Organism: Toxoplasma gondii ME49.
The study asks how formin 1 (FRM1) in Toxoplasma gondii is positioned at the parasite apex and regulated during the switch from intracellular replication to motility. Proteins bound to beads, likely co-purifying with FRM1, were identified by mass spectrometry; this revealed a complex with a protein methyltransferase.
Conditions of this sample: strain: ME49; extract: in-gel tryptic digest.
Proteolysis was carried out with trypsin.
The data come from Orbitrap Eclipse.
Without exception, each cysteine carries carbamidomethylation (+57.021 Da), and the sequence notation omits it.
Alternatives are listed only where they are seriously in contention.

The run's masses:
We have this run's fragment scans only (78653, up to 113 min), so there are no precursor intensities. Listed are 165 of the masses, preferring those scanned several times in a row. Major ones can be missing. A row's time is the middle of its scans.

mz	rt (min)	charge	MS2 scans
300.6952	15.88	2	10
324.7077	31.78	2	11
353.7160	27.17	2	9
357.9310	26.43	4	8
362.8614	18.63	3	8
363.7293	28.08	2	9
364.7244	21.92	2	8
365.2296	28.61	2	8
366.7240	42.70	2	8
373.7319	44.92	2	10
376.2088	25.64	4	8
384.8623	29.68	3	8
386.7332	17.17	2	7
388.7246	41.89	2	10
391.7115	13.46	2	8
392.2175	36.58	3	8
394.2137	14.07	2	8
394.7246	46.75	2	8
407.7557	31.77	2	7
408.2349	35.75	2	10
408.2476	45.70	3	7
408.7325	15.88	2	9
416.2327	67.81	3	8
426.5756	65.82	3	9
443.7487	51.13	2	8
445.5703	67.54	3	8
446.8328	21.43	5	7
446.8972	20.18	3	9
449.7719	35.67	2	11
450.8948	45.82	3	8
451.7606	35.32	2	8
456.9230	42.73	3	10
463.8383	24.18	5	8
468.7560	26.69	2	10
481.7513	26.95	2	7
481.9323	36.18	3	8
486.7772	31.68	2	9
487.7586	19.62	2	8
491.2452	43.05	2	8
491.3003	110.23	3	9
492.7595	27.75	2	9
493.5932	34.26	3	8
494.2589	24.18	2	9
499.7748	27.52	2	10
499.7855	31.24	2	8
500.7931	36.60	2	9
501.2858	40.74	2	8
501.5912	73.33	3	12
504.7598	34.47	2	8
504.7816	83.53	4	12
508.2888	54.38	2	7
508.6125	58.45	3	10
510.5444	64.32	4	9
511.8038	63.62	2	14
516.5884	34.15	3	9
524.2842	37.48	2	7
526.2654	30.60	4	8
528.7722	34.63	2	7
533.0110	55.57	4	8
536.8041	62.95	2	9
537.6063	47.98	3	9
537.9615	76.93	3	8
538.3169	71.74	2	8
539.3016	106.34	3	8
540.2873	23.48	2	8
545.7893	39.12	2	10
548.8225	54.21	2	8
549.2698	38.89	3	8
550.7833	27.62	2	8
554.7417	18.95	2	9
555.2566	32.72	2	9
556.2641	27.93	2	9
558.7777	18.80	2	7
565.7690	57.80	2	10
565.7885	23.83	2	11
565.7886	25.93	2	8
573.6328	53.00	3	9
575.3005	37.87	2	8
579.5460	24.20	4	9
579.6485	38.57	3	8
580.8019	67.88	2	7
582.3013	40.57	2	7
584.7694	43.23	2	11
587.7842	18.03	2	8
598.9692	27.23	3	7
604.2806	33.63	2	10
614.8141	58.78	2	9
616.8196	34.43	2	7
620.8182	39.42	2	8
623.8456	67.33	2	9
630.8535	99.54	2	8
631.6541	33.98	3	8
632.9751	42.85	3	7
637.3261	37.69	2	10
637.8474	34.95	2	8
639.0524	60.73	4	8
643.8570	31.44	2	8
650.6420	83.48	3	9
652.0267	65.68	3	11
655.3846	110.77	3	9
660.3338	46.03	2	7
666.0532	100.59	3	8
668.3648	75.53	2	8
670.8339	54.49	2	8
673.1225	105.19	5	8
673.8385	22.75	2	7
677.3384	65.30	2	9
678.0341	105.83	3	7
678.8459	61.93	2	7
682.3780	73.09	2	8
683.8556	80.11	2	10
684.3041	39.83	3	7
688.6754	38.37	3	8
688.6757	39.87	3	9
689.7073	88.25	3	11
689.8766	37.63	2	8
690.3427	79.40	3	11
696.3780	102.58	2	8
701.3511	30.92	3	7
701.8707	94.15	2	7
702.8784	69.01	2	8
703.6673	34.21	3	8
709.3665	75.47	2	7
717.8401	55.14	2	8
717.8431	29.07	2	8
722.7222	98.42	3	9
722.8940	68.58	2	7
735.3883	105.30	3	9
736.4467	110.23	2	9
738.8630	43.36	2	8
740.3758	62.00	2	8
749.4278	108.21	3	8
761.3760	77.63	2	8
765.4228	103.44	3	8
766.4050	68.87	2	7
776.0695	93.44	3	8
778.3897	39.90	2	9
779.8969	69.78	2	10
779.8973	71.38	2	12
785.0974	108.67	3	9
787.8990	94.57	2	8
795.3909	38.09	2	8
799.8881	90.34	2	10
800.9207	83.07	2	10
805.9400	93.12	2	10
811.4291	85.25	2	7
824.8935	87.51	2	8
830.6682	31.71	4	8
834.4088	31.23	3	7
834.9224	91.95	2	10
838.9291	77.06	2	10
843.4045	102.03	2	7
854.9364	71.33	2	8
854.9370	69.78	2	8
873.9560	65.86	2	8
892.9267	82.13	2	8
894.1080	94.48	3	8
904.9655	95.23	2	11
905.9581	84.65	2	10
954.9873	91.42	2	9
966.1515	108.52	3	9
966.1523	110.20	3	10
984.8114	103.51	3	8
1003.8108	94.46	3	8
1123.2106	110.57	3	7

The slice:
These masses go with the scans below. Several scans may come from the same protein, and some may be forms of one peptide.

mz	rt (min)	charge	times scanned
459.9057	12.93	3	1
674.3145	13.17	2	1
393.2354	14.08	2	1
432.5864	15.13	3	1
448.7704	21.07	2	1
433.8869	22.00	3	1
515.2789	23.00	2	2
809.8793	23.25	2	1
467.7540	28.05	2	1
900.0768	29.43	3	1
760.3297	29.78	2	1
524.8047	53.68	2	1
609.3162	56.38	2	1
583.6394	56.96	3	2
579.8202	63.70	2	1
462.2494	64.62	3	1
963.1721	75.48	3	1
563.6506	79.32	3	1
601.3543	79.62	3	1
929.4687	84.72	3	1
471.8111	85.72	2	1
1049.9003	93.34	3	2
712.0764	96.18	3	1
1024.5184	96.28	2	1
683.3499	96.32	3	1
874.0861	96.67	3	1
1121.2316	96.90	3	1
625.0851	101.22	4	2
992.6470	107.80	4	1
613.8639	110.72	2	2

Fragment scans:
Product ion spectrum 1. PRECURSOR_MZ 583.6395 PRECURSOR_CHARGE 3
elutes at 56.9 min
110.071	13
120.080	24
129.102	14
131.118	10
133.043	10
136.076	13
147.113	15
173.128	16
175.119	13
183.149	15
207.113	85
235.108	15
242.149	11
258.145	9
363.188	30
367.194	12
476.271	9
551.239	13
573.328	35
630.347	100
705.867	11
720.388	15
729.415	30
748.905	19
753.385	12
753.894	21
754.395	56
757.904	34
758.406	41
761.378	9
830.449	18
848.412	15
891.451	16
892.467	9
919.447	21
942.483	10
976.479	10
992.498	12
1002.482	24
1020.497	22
Annotation:
  120.080 imm F
  129.102 y1-H2O+
  133.043 imm C(cam)
  147.113 y1+
  207.113 a2+
  235.108 b2+
  258.145 y2-H2O+
  363.188 y3+
  476.271 y4+
  551.239 b4+
  573.328 y5+
  630.347 y6+
  729.415 y7+
  748.905 y14-H2O++
  757.904 y14++
  758.406 y14++ isotope
  761.378 b6+
  848.412 b7+
  891.451 a8+
  919.447 b8+
  992.498 a9+
  1002.482 b9-H2O+
  1020.497 b9+
Likeliest peptide: SFCRPLSATVGPLSEK (very high)

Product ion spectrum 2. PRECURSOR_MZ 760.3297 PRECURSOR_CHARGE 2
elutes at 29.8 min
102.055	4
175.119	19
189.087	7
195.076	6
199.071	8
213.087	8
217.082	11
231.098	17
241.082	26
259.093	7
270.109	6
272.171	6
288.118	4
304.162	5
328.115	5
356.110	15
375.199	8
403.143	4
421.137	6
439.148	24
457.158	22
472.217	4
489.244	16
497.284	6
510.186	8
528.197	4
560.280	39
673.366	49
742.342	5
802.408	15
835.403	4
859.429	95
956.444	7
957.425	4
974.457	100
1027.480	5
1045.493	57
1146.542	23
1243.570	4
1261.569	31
Annotation:
  102.055 a1+
  175.119 y1+
  189.087 int. DT-CO
  199.071 int. DT-H2O
  217.082 int. DT
  231.098 a2+
  241.082 b2-H2O+
  259.093 b2+
  270.109 int. DTA-H2O
  288.118 int. DTA
  304.162 y2+
  356.110 b3-H2O+
  375.199 y3+
  457.158 b4-H2O+
  472.217 y4-NH3+
  489.244 y4+
  528.197 b5-H2O+
  560.280 y5+
  673.366 y6+
  802.408 y7+
  859.429 y8+
  956.444 y9-H2O+
  957.425 y9-NH3+
  974.457 y9+
  1027.480 y10-H2O+
  1045.493 y10+
  1146.542 y11+
  1261.569 y12+
Likeliest peptide: EEDTADGELANAER (very high)

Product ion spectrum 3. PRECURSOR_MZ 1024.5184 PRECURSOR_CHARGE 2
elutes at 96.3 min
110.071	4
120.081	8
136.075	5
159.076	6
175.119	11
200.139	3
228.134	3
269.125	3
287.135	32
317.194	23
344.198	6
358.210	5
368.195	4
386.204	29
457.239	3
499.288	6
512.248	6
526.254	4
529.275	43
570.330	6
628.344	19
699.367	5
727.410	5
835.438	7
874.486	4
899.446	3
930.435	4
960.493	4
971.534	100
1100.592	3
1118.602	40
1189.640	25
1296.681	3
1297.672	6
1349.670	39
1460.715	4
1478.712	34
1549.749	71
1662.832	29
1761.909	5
Annotation:
  120.081 imm F
  159.076 b2+
  175.119 y1+
  200.139 int. QV-CO
  228.134 int. QV
  269.125 b3-H2O+
  287.135 b3+
  317.194 y3+
  344.198 int. PFV
  358.210 a4+
  368.195 b4-H2O+
  386.204 b4+
  499.288 b5+
  512.248 y5-NH3+
  529.275 y5+
  570.330 b6+
  628.344 y6+
  699.367 b7+
  727.410 y7+
  874.486 y8+
  930.435 b9+
  971.534 y9+
  1100.592 y10-H2O+
  1118.602 y10+
  1189.640 y11+
  1349.670 y12+
  1460.715 y13-H2O+
  1478.712 y13+
  1549.749 y14+
  1662.832 y15+
  1761.909 y16+
Likeliest peptide: SAQVIAECAFPFVVPDAAR (very high)

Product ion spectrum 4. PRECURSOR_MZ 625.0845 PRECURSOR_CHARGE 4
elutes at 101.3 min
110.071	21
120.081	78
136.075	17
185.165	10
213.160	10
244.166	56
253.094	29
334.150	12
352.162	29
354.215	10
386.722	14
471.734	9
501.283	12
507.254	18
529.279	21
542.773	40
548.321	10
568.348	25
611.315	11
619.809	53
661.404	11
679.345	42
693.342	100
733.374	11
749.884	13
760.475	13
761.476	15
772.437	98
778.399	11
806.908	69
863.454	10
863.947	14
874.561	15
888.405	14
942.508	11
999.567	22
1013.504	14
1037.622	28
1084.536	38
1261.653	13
Annotation:
  110.071 imm H
  120.081 imm F
  244.166 y2+
  253.094 b2+
  334.150 b3-H2O+
  352.162 b3+
  386.722 y8++
  471.734 b8++
  507.254 b9++
  529.279 int. PGFLGG
  542.773 b10++
  548.321 y12-NH3++
  568.348 y6+
  619.809 b12++
  693.342 b13++
  749.884 b14++
  772.437 y8+
  778.399 b15++
  806.908 b16++
  863.454 b17++
  999.567 y11+
  1013.504 b9+
  1084.536 b10+
Likeliest peptide: HDVPLGWHAAPGFLGGLFGGGPLPK (very high)

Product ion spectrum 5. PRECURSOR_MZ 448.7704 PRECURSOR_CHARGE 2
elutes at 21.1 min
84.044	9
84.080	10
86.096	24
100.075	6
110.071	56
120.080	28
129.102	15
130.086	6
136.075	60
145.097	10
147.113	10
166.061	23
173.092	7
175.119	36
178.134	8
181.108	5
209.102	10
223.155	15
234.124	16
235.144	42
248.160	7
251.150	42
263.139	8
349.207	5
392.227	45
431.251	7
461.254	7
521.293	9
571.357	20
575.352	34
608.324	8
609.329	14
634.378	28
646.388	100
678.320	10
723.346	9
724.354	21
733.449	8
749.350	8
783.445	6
Annotation:
  86.096 imm L/I
  110.071 imm H
  175.119 y1+
  181.108 int. HA-CO
  209.102 int. HA
  223.155 a2+
  251.150 b2+
  392.227 y7++
  575.352 y5+
  609.329 b6+
  646.388 y6+
  783.445 y7+
Likeliest peptide: LHASSLLR (very high)
Likely interfering peptide: YVIATTTK (2+, m/z 448.76): y1+ 147.113, y2+ 248.160, b2+ 263.139, y3+ 349.207, y5+ 521.293, y6+ 634.378, y7+ 733.449

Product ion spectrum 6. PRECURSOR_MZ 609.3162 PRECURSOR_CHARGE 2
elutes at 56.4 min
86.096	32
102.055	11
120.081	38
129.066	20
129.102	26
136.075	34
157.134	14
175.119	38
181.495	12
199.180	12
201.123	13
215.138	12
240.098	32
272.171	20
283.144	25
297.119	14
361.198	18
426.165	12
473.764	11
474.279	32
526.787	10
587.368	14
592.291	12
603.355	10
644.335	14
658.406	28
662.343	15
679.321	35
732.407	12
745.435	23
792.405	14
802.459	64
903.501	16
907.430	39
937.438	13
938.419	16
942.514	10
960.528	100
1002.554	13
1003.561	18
Annotation:
  86.096 imm L/I
  102.055 a1+
  175.119 y1+
  240.098 b2-H2O+
  297.119 b3-H2O+
  361.198 y2+
  474.279 y3+
  587.368 y4+
  658.406 y5+
  745.435 y6+
  802.459 y7+
  903.501 y8+
  942.514 y9-H2O+
  960.528 y9+
Likeliest peptide: EQGTGSALLWR (very high)

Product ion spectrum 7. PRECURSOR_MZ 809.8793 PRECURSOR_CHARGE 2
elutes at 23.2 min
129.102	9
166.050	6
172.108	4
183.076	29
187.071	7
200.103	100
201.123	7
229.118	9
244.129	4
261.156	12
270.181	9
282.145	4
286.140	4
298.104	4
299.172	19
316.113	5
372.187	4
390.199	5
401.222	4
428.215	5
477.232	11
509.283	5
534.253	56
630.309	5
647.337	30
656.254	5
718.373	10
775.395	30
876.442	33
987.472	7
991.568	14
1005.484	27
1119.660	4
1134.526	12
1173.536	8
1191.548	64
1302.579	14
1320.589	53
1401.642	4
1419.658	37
Annotation:
  129.102 y1-H2O+
  172.108 a2+
  183.076 b2-NH3+
  187.071 int. EG
  200.103 b2+
  201.123 int. VE-CO
  229.118 int. VE
  244.129 y2-NH3+
  261.156 y2+
  282.145 b3-NH3+
  286.140 int. VEG
  298.104 int. EGE-H2O
  299.172 b3+
  316.113 int. EGE
  372.187 y3-H2O+
  390.199 y3+
  428.215 b4+
  477.232 y4+
  534.253 y5+
  630.309 y6-NH3+
  647.337 y6+
  718.373 y7+
  775.395 y8+
  876.442 y9+
  987.472 y10-H2O+
  1005.484 y10+
  1134.526 y11+
  1173.536 y12-H2O+
  1191.548 y12+
  1302.579 y13-H2O+
  1320.589 y13+
  1401.642 y14-H2O+
  1419.658 y14+
Likeliest peptide: AQVEGEETGAIGSENK (very high)

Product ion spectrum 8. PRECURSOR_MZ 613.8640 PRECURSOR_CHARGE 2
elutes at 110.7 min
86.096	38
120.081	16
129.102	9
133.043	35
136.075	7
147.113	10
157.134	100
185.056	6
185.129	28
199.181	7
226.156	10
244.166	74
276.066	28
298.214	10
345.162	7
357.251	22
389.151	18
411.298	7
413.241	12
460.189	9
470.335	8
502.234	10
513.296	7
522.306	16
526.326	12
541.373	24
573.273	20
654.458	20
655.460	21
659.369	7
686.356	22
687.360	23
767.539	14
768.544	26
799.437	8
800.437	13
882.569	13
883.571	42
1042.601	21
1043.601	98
Annotation:
  86.096 imm L/I
  129.102 y1-H2O+
  133.043 imm C(cam)
  147.113 y1+
  157.134 a2+
  185.129 b2+
  226.156 y2-H2O+
  244.166 y2+
  276.066 int. CD
  298.214 int. LLA
  345.162 b3+
  357.251 y3+
  389.151 int. ICD
  411.298 int. LLAL
  413.241 int. DLLA
  460.189 b4+
  470.335 y4+
  502.234 int. ICDL
  513.296 y9-NH3++
  541.373 y5+
  573.273 b5+
  654.458 y6+
  686.356 b6+
  767.539 y7+
  882.569 y8+
  1042.601 y9+
Likeliest peptide: AICDLLALLPK (very high)

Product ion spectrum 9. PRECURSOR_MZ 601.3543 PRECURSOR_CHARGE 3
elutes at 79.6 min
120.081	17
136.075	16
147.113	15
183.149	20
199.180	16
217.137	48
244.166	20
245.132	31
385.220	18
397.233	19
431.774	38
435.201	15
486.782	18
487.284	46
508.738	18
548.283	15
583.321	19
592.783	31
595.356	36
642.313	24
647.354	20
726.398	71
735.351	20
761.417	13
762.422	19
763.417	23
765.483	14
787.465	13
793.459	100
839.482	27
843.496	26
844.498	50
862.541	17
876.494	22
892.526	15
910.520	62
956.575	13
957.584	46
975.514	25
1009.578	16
Annotation:
  147.113 y1+
  385.220 b3+
  397.233 y7++
  548.283 int. PLHEA
  583.321 y5+
  595.356 b5+
  647.354 int. PLHEAV
  726.398 b6+
  793.459 y7+
  839.482 b7+
  892.526 y8+
  910.520 b8+
Likeliest peptide: RIDPLMLAVPLHEAVK (high)

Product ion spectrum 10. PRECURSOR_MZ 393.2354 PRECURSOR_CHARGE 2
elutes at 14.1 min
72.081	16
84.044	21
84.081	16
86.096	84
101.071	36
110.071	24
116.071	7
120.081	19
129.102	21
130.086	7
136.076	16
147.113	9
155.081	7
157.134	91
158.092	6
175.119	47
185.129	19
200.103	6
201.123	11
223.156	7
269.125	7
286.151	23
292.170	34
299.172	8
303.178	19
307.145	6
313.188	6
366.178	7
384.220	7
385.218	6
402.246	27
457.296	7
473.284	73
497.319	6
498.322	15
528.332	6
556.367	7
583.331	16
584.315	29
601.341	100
Annotation:
  72.081 imm V
  84.044 imm Q-NH3
  86.096 imm L/I
  101.071 imm Q
  157.134 a2+
  158.092 y1-NH3+
  175.119 y1+
  185.129 b2+
  200.103 int. QA
  286.151 y2-NH3+
  299.172 int. QAV
  303.178 y2+
  313.188 b3+
  385.218 y3-NH3+
  402.246 y3+
  473.284 y4+
  584.315 y5-NH3+
  601.341 y5+
Likeliest peptide: ALQAVQR (high)

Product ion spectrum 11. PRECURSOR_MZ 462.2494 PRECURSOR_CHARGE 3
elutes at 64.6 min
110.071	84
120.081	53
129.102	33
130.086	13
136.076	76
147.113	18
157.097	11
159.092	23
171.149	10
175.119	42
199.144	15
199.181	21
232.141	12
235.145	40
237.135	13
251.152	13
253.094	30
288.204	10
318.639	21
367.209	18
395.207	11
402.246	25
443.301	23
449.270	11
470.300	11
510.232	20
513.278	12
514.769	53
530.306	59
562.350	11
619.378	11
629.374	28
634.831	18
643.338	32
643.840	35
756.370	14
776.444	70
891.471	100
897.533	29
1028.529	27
Annotation:
  110.071 imm H
  120.081 imm F
  129.102 a2+
  157.097 b2+
  175.119 y1+
  251.152 int. LH
  253.094 int. HD
  288.204 y2+
  395.207 int. GSLH
  402.246 y3+
  513.278 y4-NH3+
  514.769 y8++
  530.306 y4+
  629.374 y5+
  634.831 y11-NH3++
  643.338 y11++
  643.840 y11++ isotope
  756.370 b7+
  776.444 y6+
  891.471 y7+
  1028.529 y8+
Likeliest peptide: VGSLHDFVQNLR (very high)

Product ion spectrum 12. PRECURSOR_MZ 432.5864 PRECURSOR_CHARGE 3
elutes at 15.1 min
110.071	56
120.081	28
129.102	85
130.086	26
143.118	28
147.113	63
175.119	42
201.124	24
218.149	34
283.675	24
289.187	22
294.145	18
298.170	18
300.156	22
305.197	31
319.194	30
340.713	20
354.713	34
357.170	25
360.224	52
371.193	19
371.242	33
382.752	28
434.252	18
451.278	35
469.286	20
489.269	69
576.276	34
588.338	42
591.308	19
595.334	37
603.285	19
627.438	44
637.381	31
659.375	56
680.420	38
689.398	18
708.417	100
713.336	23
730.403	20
Annotation:
  129.102 y1-H2O+
  130.086 y1-NH3+
  147.113 y1+
  201.124 y2-NH3+
  218.149 y2+
  283.675 b5++
  289.187 y3+
  300.156 int. AVE
  319.194 b6++
  354.713 b7++
  360.224 y4+
  371.193 int. AAVE
  451.278 b4-H2O+
  469.286 b4+
  489.269 y5+
  588.338 y6+
  637.381 b6+
  659.375 y7+
  680.420 a7+
  708.417 b7+
  730.403 y8+
Likeliest peptide: KRPSPAAVEAAAK (very high)

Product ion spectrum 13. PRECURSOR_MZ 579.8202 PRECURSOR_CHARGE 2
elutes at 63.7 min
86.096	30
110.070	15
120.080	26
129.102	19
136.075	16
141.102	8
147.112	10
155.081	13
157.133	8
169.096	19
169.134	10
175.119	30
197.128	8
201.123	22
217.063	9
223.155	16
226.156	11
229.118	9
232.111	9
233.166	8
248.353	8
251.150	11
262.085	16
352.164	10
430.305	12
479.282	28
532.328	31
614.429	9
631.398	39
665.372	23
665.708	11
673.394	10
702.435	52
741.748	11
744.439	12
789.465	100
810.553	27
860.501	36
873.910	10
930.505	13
Annotation:
  86.096 imm L/I
  141.102 int. PA-CO
  155.081 int. GP
  169.096 int. PA
  175.119 y1+
  352.164 b5-H2O+
  479.282 y9++
  532.328 y4+
  631.398 y5+
  702.435 y6+
  789.465 y7+
  860.501 y8+
Likeliest peptide: SGGPASAVMLIR (very high)

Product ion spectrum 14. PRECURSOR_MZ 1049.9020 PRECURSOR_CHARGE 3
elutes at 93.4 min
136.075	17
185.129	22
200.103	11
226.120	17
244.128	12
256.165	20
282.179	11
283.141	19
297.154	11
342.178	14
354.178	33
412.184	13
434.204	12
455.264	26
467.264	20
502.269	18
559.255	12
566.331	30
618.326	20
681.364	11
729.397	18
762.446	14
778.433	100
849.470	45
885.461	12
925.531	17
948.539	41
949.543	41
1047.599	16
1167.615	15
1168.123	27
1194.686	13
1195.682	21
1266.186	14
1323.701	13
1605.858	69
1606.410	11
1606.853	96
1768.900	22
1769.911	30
Annotation:
  136.075 imm Y
  185.129 b2+
  200.103 int. AAG
  226.120 int. PQ
  256.165 b3+
  283.141 int. PGQ
  354.178 int. PQQ
  412.184 int. PGQE
  455.264 b6+
  467.264 int. PQQL
  559.255 int. PGQEF
  566.331 int. PQQLV
  618.326 b7+
  729.397 int. PQQLVY
  778.433 y8+
  849.470 y9+
  948.539 y10+
  949.543 y10+ isotope
  1047.599 y11+
  1167.615 b12+
  1194.686 y12+
  1605.858 y16+
  1606.853 y16+ isotope
  1768.900 y17+
  1769.911 y17+ isotope
Likeliest peptide: ALAAGAYPVPQQLVYPGQEFVVAPGGAIHAR (high)

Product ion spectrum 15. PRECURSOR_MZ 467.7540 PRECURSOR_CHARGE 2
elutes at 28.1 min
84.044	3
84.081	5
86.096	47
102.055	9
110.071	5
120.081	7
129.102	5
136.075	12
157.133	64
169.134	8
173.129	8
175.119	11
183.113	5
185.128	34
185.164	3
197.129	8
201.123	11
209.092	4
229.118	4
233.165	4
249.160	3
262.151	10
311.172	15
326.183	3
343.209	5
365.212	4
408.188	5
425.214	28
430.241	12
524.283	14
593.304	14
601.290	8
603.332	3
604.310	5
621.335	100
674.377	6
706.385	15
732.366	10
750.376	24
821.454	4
Annotation:
  84.044 imm E-H2O
  86.096 imm L/I
  102.055 imm E
  136.075 imm Y
  157.133 a2+
  169.134 int. PV-CO
  175.119 y1+
  185.128 b2+
  197.129 int. PV
  262.151 y2+
  311.172 y5++
  408.188 y3-NH3+
  425.214 y3+
  524.283 y4+
  604.310 y5-NH3+
  621.335 y5+
  732.366 y6-H2O+
  750.376 y6+
Likeliest peptide: ALEPVYSR (very high)

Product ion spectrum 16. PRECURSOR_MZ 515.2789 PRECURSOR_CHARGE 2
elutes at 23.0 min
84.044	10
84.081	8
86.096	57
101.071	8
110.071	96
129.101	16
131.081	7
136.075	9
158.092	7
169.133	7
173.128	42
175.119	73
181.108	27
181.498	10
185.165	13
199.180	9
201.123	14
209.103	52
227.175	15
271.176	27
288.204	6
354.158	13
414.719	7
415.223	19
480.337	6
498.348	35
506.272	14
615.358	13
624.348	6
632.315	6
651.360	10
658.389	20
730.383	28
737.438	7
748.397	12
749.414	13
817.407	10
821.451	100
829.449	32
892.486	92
Annotation:
  84.044 imm E-H2O
  86.096 imm L/I
  101.071 imm Q
  110.071 imm H
  136.075 imm Y
  158.092 y1-NH3+
  175.119 y1+
  181.108 a2+
  199.180 int. IL-CO
  209.103 b2+
  227.175 int. IL
  271.176 y2-NH3+
  288.204 y2+
  354.158 b3-H2O+
  506.272 p-H2O++
  658.389 y5+
  821.451 y6+
  892.486 y7+
Likeliest peptide: HAYQEILR (very high)

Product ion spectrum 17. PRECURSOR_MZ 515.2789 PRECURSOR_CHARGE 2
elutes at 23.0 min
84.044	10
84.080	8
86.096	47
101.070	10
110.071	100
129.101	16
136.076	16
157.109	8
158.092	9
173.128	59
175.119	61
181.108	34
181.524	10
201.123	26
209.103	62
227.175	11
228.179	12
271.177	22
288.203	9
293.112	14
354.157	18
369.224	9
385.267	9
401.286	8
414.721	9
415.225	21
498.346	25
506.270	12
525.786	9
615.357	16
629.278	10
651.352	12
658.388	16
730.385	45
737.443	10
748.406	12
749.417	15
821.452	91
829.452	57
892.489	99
The same precursor as scan 16 and at about the same time. Shared peaks include that scan's b2+, y1+, y2+, y5+, y6+ and y7+.
Annotation:
  84.044 imm E-H2O
  86.096 imm L/I
  101.070 imm Q
  110.071 imm H
  136.076 imm Y
  157.109 y1-H2O+
  158.092 y1-NH3+
  175.119 y1+
  181.108 a2+
  209.103 b2+
  227.175 int. IL
  271.177 y2-NH3+
  288.203 y2+
  354.157 b3-H2O+
  401.286 y3+
  506.270 p-H2O++
  658.388 y5+
  821.452 y6+
  892.489 y7+
Likeliest peptide: HAYQEILR (very high)

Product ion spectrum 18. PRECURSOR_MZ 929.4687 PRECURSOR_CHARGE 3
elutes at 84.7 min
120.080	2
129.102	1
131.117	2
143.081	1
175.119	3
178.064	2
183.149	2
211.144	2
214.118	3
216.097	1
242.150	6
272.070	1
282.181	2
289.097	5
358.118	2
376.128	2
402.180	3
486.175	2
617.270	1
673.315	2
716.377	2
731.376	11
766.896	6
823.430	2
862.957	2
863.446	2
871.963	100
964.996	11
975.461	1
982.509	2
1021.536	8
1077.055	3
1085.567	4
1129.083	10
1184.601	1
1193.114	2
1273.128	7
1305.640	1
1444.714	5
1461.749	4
Annotation:
  120.080 imm F
  175.119 y1+
  183.149 int. PL-CO
  211.144 int. PL
  216.097 int. QS
  242.150 b2+
  282.181 int. PLA
  289.097 int. QC
  358.118 int. CQS-H2O
  376.128 int. CQS
  402.180 b3+
  617.270 b5+
  716.377 y6+
  731.376 y13++
  766.896 y14++
  823.430 y15++
  862.957 y16-H2O++
  863.446 y16-NH3++
  871.963 y16++
  964.996 y18++
  975.461 y8-NH3+
  1021.536 y19++
  1077.055 y20-NH3++
  1085.567 y20++
  1129.083 y21++
  1184.601 y22-NH3++
  1193.114 y22++
  1273.128 y23++
  1444.714 y13-NH3+
  1461.749 y13+
Likeliest peptide: LQCQSQLADPLAPSTALFEAEANRR (very high)

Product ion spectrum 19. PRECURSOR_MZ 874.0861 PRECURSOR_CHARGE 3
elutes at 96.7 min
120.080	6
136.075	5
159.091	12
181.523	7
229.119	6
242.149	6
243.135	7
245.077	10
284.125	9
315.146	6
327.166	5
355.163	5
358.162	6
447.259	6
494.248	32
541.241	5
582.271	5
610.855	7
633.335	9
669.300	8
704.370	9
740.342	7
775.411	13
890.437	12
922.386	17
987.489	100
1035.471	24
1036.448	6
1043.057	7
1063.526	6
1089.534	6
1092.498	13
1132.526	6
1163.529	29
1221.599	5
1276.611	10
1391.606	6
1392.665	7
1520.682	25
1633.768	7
Annotation:
  136.075 imm Y
  159.091 imm W
  229.119 int. ID
  242.149 int. IGA
  243.135 int. EI
  245.077 int. DE
  284.125 int. PDA
  315.146 int. WQ
  355.163 int. PDAA
  358.162 int. IDE
  447.259 y4+
  494.248 y9++
  541.241 int. PDAAW
  582.271 b11++
  633.335 y5+
  669.300 int. PDAAWQ
  704.370 y6+
  775.411 y7+
  890.437 y8+
  922.386 b8+
  987.489 y9+
  1035.471 b9+
  1092.498 b10+
  1163.529 b11+
  1276.611 b12+
  1520.682 b14+
  1633.768 b15+
Likeliest peptide: GGWAYSHYIGAIDEIPDAAWQATK (very high)

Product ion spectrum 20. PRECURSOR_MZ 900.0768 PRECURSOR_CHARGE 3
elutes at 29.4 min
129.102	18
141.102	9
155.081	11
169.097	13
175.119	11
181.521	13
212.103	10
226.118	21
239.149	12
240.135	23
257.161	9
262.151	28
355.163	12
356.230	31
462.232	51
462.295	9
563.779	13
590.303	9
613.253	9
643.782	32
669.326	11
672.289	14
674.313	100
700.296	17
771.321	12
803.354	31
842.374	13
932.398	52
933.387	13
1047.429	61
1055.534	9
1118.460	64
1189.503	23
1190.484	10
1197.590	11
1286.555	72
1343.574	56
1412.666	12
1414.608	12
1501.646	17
Annotation:
  141.102 int. PA-CO
  155.081 int. PG
  169.097 int. PA
  175.119 y1+
  212.103 int. PGG
  226.118 int. AGP
  239.149 b2-H2O+
  240.135 b2-NH3+
  257.161 b2+
  262.151 y2+
  355.163 int. PAAD
  356.230 b3+
  462.232 y4+
  563.779 b13++
  643.782 y12++
  669.326 b16-H2O++
  672.289 y13++
  674.313 y6+
  803.354 y7+
  932.398 y8+
  1047.429 y9+
  1118.460 y10+
  1189.503 y11+
  1197.590 b14+
  1286.555 y12+
  1343.574 y13+
  1412.666 b17+
  1414.608 y14+
  1501.646 y15+
Likeliest peptide: QKVPGGSGSGAEAASAGPAADEEPDAESR (very high)

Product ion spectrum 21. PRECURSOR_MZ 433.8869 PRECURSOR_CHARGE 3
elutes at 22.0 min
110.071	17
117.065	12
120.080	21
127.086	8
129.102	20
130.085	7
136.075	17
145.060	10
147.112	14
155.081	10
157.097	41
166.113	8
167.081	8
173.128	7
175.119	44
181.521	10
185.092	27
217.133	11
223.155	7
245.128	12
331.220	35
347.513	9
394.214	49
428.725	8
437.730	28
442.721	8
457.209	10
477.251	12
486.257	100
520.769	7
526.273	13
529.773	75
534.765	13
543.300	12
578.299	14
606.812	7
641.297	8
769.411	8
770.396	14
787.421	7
Annotation:
  117.065 a2+
  120.080 imm F
  127.086 int. GP-CO
  145.060 b2+
  155.081 int. GP
  157.097 int. PS-CO
  166.113 y2++
  167.081 int. PS-H2O
  175.119 y1+
  185.092 int. PS
  217.133 int. PF-CO
  245.128 int. PF
  331.220 y2+
  394.214 y6++
  428.725 y7-H2O++
  437.730 y7++
  457.209 int. PFPD
  477.251 y8-H2O++
  486.257 y8++
  520.769 y9-H2O++
  526.273 y4-NH3+
  529.773 y9++
  543.300 y4+
  578.299 y10++
  606.812 y11++
  641.297 int. PSPFPD
  769.411 y6-H2O+
  770.396 y6-NH3+
  787.421 y6+
Likeliest peptide: SGPSPSPFPDRR (very high)

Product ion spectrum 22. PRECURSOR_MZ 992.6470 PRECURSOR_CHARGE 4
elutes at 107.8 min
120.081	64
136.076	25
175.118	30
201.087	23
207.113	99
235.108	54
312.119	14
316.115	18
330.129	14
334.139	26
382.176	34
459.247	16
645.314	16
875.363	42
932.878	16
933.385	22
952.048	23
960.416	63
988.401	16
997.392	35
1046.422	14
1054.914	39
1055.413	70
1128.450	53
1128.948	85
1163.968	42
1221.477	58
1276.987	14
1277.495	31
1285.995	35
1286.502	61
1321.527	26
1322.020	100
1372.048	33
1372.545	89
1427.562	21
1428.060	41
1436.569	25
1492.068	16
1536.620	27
Annotation:
  120.081 imm F
  175.118 y1+
  201.087 int. AE
  207.113 a2+
  235.108 b2+
  312.119 int. AEE-H2O
  316.115 int. DAE
  330.129 int. AEE
  334.139 int. FAD
  382.176 b3+
  459.247 y3+
  645.314 y5+
  875.363 y14++
  932.878 y15++
  933.385 y15++ isotope
  960.416 y8+
  988.401 p-NH3++++
  997.392 y16++
  1054.914 y17++
  1055.413 y17++ isotope
  1128.450 y18++
  1128.948 y18++ isotope
  1163.968 y19++
  1221.477 y20++
  1276.987 y21-H2O++
  1277.495 y21-NH3++
  1285.995 y21++
  1286.502 y21++ isotope
  1321.527 y22++
  1372.048 y23++
  1372.545 y23++ isotope
  1427.562 y24-NH3++
  1428.060 y24-NH3++ isotope
  1492.068 y25-NH3++
Likeliest peptide: SFFADAEEAEQTAEDAFDEDMEREEDGEEGEFHR (high)

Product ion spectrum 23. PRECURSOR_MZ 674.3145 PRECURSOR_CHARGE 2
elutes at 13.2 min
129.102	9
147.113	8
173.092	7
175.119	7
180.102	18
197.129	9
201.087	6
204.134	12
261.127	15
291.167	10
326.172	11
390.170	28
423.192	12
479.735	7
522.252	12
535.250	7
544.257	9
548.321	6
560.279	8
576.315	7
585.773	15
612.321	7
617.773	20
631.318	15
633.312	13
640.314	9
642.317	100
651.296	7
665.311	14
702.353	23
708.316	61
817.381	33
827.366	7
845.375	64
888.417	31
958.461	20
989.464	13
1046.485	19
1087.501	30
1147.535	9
Annotation:
  173.092 a2+
  175.119 y1+
  201.087 b2+
  560.279 y5+
  631.318 y6+
  665.311 p-H2O++
  702.353 y7+
  817.381 y8+
  888.417 y9+
  989.464 y10+
  1046.485 y11+
  1147.535 y12+
Likeliest peptide: EATGTADAANEAAR (high)

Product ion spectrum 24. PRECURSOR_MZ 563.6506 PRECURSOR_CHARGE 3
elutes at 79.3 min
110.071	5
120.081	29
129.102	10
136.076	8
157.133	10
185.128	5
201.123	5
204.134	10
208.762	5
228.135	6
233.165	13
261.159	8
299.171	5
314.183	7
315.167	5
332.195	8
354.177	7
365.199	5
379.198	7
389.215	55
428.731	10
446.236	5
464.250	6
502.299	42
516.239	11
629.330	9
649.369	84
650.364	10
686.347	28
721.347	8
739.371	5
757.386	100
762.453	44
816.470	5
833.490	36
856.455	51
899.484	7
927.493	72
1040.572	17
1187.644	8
Annotation:
  120.081 imm F
  129.102 y1-H2O+
  157.133 int. AI-CO
  185.128 int. AI
  204.134 y2+
  228.135 int. GIG
  233.165 int. IF-CO
  261.159 int. IF
  299.171 int. LGQ
  314.183 y3-H2O+
  315.167 b7++
  332.195 y3+
  379.198 b9++
  389.215 y4+
  428.731 b10++
  464.250 b11++
  502.299 y5+
  516.239 b6+
  629.330 b7+
  649.369 y6+
  686.347 b8+
  739.371 b9-H2O+
  757.386 b9+
  762.453 y7+
  816.470 y8-NH3+
  833.490 y8+
  856.455 b10+
  927.493 b11+
  1040.572 b12+
  1187.644 b13+
Likeliest peptide: KGSGEGIGAVAIFLGQGK (very high)

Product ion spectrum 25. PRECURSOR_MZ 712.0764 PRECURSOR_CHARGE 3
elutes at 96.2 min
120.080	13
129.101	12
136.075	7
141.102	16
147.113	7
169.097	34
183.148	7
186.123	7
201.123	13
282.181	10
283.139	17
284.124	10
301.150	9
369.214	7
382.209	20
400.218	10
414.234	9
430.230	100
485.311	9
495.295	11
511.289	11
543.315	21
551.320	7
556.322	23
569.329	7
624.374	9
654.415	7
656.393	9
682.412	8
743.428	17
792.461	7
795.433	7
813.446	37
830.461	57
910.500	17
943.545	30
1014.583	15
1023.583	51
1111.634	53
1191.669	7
Annotation:
  129.101 y1-H2O+
  141.102 int. PA-CO
  147.113 y1+
  169.097 int. PA
  186.123 int. GK
  201.123 int. TV
  282.181 int. LPA
  283.139 b4-H2O+
  284.124 int. PGE
  301.150 b4+
  369.214 int. PALS
  382.209 b5-H2O+
  400.218 b5+
  414.234 int. LGKD
  430.230 y4+
  495.295 b6-H2O+
  543.315 y5+
  556.322 y11++
  569.329 int. PALSSL
  656.393 y6+
  743.428 y7+
  795.433 b9-H2O+
  813.446 b9+
  830.461 y8+
  910.500 b10+
  943.545 y9+
  1014.583 y10+
  1023.583 b11+
  1111.634 y11+
  1191.669 b13+
Likeliest peptide: AGATVLGKDPLPALSSLLPGEK (very high)

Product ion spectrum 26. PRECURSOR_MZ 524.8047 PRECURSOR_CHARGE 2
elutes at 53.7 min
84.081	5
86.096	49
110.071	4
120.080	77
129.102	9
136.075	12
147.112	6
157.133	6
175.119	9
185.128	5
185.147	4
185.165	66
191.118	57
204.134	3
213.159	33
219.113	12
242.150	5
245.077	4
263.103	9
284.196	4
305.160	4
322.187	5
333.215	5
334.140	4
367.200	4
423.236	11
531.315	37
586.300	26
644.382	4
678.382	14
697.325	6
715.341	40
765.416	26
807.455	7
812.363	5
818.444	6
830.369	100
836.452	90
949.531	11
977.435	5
Annotation:
  84.081 imm K-NH3
  86.096 imm L/I
  120.080 imm F
  129.102 y1-H2O+
  147.112 y1+
  157.133 int. LA-CO
  185.128 int. LA
  185.165 a2+
  213.159 b2+
  284.196 b3+
  333.215 y3+
  531.315 y5+
  678.382 y6+
  765.416 y7+
  818.444 y8-H2O+
  836.452 y8+
  949.531 y9+
Likeliest peptide: VLASFPTSVK (very high)
Likely interfering peptide: AFDEYTFR (2+, m/z 524.74): y1+ 175.119, b2+ 219.113, y2+ 322.187, b3+ 334.140, y3+ 423.236, y4+ 586.300, y5+ 715.341, y6+ 830.369, y7+ 977.435

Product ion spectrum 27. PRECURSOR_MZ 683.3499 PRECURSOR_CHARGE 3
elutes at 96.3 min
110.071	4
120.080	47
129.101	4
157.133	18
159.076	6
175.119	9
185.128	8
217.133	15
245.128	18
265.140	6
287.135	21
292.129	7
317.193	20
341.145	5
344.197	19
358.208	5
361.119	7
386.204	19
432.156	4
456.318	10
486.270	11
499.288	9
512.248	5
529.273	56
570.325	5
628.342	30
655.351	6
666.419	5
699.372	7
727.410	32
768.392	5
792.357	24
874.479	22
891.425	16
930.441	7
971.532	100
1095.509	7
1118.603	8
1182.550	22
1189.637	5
Same neutral mass as scan 3, at another charge and at about the same time. The peaks in common include that scan's y3+, y5+, y6+, y7+, y8+, y9+, y10+ and y11+.
Annotation:
  120.080 imm F
  157.133 int. IA-CO
  159.076 b2+
  175.119 y1+
  185.128 int. IA
  217.133 int. FP-CO
  245.128 int. FP
  265.140 y5++
  287.135 b3+
  317.193 y3+
  344.197 int. PFV
  358.208 a4+
  361.119 int. AEC
  386.204 b4+
  432.156 int. AECA
  486.270 y9++
  499.288 b5+
  512.248 y5-NH3+
  529.273 y5+
  570.325 b6+
  628.342 y6+
  699.372 b7+
  727.410 y7+
  874.479 y8+
  930.441 b9+
  971.532 y9+
  1118.603 y10+
  1189.637 y11+
Likeliest peptide: SAQVIAECAFPFVVPDAAR (very high)

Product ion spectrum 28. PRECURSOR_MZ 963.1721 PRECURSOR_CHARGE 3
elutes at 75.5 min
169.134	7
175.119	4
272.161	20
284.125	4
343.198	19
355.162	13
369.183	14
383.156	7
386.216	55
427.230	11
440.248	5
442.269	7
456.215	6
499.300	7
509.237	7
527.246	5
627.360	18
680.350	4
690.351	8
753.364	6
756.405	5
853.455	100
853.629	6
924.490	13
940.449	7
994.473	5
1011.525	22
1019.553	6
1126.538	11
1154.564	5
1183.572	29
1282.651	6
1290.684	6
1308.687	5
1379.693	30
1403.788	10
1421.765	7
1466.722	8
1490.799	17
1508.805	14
Annotation:
  175.119 y1+
  272.161 b3+
  284.125 int. PEG
  343.198 b4+
  355.162 int. APEG
  369.183 y4-NH3+
  386.216 y4+
  427.230 y9++
  442.269 b5+
  499.300 y5+
  527.246 int. PVGDSA
  627.360 y7+
  690.351 y15++
  756.405 y8+
  853.455 y9+
  924.490 y10+
  1011.525 y11+
  1019.553 b10+
  1126.538 y12+
  1183.572 y13+
  1282.651 y14+
  1290.684 b13-H2O+
  1308.687 b13+
  1379.693 y15+
  1421.765 b14+
  1466.722 y16+
  1490.799 b15-H2O+
  1508.805 b15+
Likeliest peptide: SALAVQAQLHTTSLSPVGDSAPEGAIPGGR (very high)

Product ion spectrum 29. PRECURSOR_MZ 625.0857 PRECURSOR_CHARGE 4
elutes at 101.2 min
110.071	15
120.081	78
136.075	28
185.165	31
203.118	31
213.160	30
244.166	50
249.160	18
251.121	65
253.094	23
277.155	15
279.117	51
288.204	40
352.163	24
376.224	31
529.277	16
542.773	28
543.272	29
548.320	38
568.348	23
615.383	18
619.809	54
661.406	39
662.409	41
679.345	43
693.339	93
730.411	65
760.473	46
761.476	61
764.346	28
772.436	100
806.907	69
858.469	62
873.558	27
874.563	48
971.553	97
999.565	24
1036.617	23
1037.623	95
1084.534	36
Same precursor as scan 4 and at about the same time. Recurring here: that scan's b10++, b12++, b13++, b16++, y2+, y6+, y8+ and y11+.
Annotation:
  110.071 imm H
  120.081 imm F
  244.166 y2+
  253.094 b2+
  352.163 b3+
  529.277 int. PGFLGG
  542.773 b10++
  543.272 b10++ isotope
  548.320 y12-NH3++
  568.348 y6+
  619.809 b12++
  693.339 b13++
  772.436 y8+
  806.907 b16++
  999.565 y11+
  1084.534 b10+
Likeliest peptide: HDVPLGWHAAPGFLGGLFGGGPLPK (high)
Likely interfering peptide: VLYLVLPLYR (2+, m/z 624.89): b2+ 213.160, b3+ 376.224, y5+ 661.406, y6+ 760.473, y7+ 873.558, y8+ 1036.617

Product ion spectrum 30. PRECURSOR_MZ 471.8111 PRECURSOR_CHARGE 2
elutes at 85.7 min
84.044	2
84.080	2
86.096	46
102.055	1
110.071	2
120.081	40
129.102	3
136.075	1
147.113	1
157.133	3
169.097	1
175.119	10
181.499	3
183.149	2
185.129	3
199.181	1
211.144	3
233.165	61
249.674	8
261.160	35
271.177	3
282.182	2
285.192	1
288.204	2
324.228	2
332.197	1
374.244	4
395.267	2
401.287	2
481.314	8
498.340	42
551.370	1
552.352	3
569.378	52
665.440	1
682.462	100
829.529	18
Annotation:
  86.096 imm L/I
  120.081 imm F
  157.133 int. IA-CO
  169.097 int. AP
  175.119 y1+
  183.149 int. PL-CO
  185.129 int. IA
  211.144 int. PL
  233.165 a2+
  249.674 y4++
  261.160 b2+
  271.177 y2-NH3+
  282.182 int. IAP
  285.192 y5++
  288.204 y2+
  324.228 int. PLL
  332.197 int. FIA
  374.244 b3+
  395.267 int. IAPL
  401.287 y3+
  481.314 y4-NH3+
  498.340 y4+
  552.352 y5-NH3+
  569.378 y5+
  665.440 y6-NH3+
  682.462 y6+
  829.529 y7+
Likeliest peptide: LFIAPLLR (very high)

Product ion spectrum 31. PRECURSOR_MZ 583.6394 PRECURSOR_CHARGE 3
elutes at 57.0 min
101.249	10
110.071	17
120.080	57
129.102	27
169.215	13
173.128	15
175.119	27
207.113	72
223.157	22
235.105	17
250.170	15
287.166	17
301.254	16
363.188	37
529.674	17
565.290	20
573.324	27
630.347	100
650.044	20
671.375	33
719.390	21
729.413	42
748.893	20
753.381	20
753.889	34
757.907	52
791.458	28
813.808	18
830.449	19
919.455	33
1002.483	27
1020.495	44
The same precursor as scan 1 and at about the same time. The peaks in common include that scan's b2+, b8+, b9+, y3+, y5+, y6+, y7+ and y14++.
Annotation:
  120.080 imm F
  129.102 y1-H2O+
  207.113 a2+
  235.105 b2+
  287.166 y5++
  363.188 y3+
  573.324 y5+
  630.347 y6+
  729.413 y7+
  748.893 y14-H2O++
  757.907 y14++
  919.455 b8+
  1002.483 b9-H2O+
  1020.495 b9+
Likeliest peptide: SFCRPLSATVGPLSEK (high)

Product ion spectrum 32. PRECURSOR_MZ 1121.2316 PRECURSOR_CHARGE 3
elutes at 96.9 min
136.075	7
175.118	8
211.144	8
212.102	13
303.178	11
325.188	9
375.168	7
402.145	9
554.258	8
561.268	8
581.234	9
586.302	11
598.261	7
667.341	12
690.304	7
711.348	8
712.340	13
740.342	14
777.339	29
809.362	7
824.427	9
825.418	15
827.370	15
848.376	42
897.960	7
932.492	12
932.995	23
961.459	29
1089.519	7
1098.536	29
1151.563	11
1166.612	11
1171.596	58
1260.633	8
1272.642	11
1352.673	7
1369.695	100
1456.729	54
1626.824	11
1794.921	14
Annotation:
  175.118 y1+
  211.144 int. LP
  212.102 int. PN
  303.178 y2+
  325.188 int. PNL
  402.145 int. PGCS
  554.258 b6-NH3+
  561.268 y4+
  586.302 y10++
  667.341 b7-NH3+
  690.304 y5+
  777.339 y6+
  824.427 b9-H2O+
  825.418 b9-NH3+
  848.376 y7+
  897.960 y17++
  961.459 y8+
  1089.519 y21-H2O++
  1098.536 y21++
  1166.612 b12+
  1171.596 y10+
  1260.633 y24++
  1272.642 y11+
  1352.673 y12-NH3+
  1369.695 y12+
  1456.729 y13+
  1626.824 y15+
  1794.921 y17+
Likeliest peptide: GNTQGLLSAPNLPGCSPAGLSPTPLLASEEEQR (high)

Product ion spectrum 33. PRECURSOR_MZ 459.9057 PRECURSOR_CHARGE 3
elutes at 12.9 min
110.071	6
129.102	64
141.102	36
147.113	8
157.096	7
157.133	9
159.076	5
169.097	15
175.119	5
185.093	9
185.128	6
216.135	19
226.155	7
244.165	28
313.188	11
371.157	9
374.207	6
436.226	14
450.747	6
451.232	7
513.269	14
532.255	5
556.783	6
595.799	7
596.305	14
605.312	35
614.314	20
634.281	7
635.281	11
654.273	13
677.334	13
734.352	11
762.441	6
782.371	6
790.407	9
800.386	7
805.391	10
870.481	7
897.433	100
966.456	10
Annotation:
  129.102 y1-H2O+
  141.102 a2+
  147.113 y1+
  157.096 int. PS-CO
  169.097 b2+
  185.093 int. PS
  216.135 int. SK
  226.155 y2-H2O+
  244.165 y2+
  313.188 int. PSK
  371.157 int. GEPS
  436.226 y13+++
  513.269 y10++
  556.783 y11++
  596.305 y6-H2O+
  605.312 y12++
  614.314 y6+
  782.371 y8-H2O+
  800.386 y8+
  897.433 y9+
Likeliest peptide: APPSKPGEPSGEPK (very high)

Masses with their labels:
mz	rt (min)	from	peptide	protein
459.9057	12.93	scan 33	APPSKPGEPSGEPK	ARID/BRIGHT DNA binding domain-containing protein (S8ERL9)
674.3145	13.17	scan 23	EATGTADAANEAAR	ARID/BRIGHT DNA binding domain-containing protein (S8ERL9)
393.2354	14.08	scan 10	ALQAVQR	ARID/BRIGHT DNA binding domain-containing protein (S8ERL9)
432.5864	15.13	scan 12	KRPSPAAVEAAAK	ARID/BRIGHT DNA binding domain-containing protein (S8ERL9)
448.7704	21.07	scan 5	LHASSLLR	Suppressor of forked domain-containing protein (S8GB64)
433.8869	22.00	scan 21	SGPSPSPFPDRR	Suppressor of forked domain-containing protein (S8GB64)
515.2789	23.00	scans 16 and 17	HAYQEILR	Suppressor of forked domain-containing protein (S8GB64)
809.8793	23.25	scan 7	AQVEGEETGAIGSENK	ARID/BRIGHT DNA binding domain-containing protein (S8ERL9)
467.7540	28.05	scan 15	ALEPVYSR	ARID/BRIGHT DNA binding domain-containing protein (S8ERL9)
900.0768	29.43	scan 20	QKVPGGSGSGAEAASAGPAADEEPDAESR	Suppressor of forked domain-containing protein (S8GB64)
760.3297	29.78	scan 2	EEDTADGELANAER	ARID/BRIGHT DNA binding domain-containing protein (S8ERL9)
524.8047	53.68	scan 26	VLASFPTSVK	Suppressor of forked domain-containing protein (S8GB64)
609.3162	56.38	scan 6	EQGTGSALLWR	Suppressor of forked domain-containing protein (S8GB64)
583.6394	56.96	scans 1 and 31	SFCRPLSATVGPLSEK	Suppressor of forked domain-containing protein (S8GB64)
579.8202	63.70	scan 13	SGGPASAVMLIR	Suppressor of forked domain-containing protein (S8GB64)
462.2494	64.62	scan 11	VGSLHDFVQNLR	Suppressor of forked domain-containing protein (S8GB64)
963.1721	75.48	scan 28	SALAVQAQLHTTSLSPVGDSAPEGAIPGGR	Suppressor of forked domain-containing protein (S8GB64)
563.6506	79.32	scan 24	KGSGEGIGAVAIFLGQGK	ARID/BRIGHT DNA binding domain-containing protein (S8ERL9)
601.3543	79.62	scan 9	RIDPLMLAVPLHEAVK	Suppressor of forked domain-containing protein (S8GB64)
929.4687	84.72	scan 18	LQCQSQLADPLAPSTALFEAEANRR	ARID/BRIGHT DNA binding domain-containing protein (S8ERL9)
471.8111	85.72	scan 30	LFIAPLLR	ARID/BRIGHT DNA binding domain-containing protein (S8ERL9)
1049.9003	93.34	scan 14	ALAAGAYPVPQQLVYPGQEFVVAPGGAIHAR	Suppressor of forked domain-containing protein (S8GB64)
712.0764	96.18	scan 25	AGATVLGKDPLPALSSLLPGEK	ARID/BRIGHT DNA binding domain-containing protein (S8ERL9)
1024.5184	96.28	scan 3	SAQVIAECAFPFVVPDAAR	ARID/BRIGHT DNA binding domain-containing protein (S8ERL9)
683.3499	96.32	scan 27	SAQVIAECAFPFVVPDAAR	ARID/BRIGHT DNA binding domain-containing protein (S8ERL9)
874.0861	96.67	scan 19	GGWAYSHYIGAIDEIPDAAWQATK	ARID/BRIGHT DNA binding domain-containing protein (S8ERL9)
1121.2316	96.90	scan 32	GNTQGLLSAPNLPGCSPAGLSPTPLLASEEEQR	Suppressor of forked domain-containing protein (S8GB64)
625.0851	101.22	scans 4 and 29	HDVPLGWHAAPGFLGGLFGGGPLPK	Suppressor of forked domain-containing protein (S8GB64)
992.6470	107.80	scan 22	SFFADAEEAEQTAEDAFDEDMEREEDGEEGEFHR	Suppressor of forked domain-containing protein (S8GB64)
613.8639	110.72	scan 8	AICDLLALLPK	Suppressor of forked domain-containing protein (S8GB64)

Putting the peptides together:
- Scans 1, 4, 5, 6, 8, 9, 11, 13, 14, 16, 17, 20, 21, 22, 26, 28, 29, 31 and 32: 16 peptides of Suppressor of forked domain-containing protein (TGME49_230010, S8GB64). These scans cover residues 155-164, 209-220, 255-303, 363-370, 374-389, 414-421, 498-539, 637-647, 783-816, 926-936, 1004-1044, 1155-1185 and 1262-1286 of its 1295 residues.
- Scans 2, 3, 7, 10, 12, 15, 18, 19, 23, 24, 25, 27, 30 and 33: 13 peptides of ARID/BRIGHT DNA binding domain-containing protein (TGME49_246170, S8ERL9). These scans cover residues 1299-1305, 1373-1380, 1471-1486, 1509-1522, 1715-1735, 1747-1771, 1805-1842, 1918-1936, 1967-1984, 2023-2044 and 2660-2673 of its 2713 residues.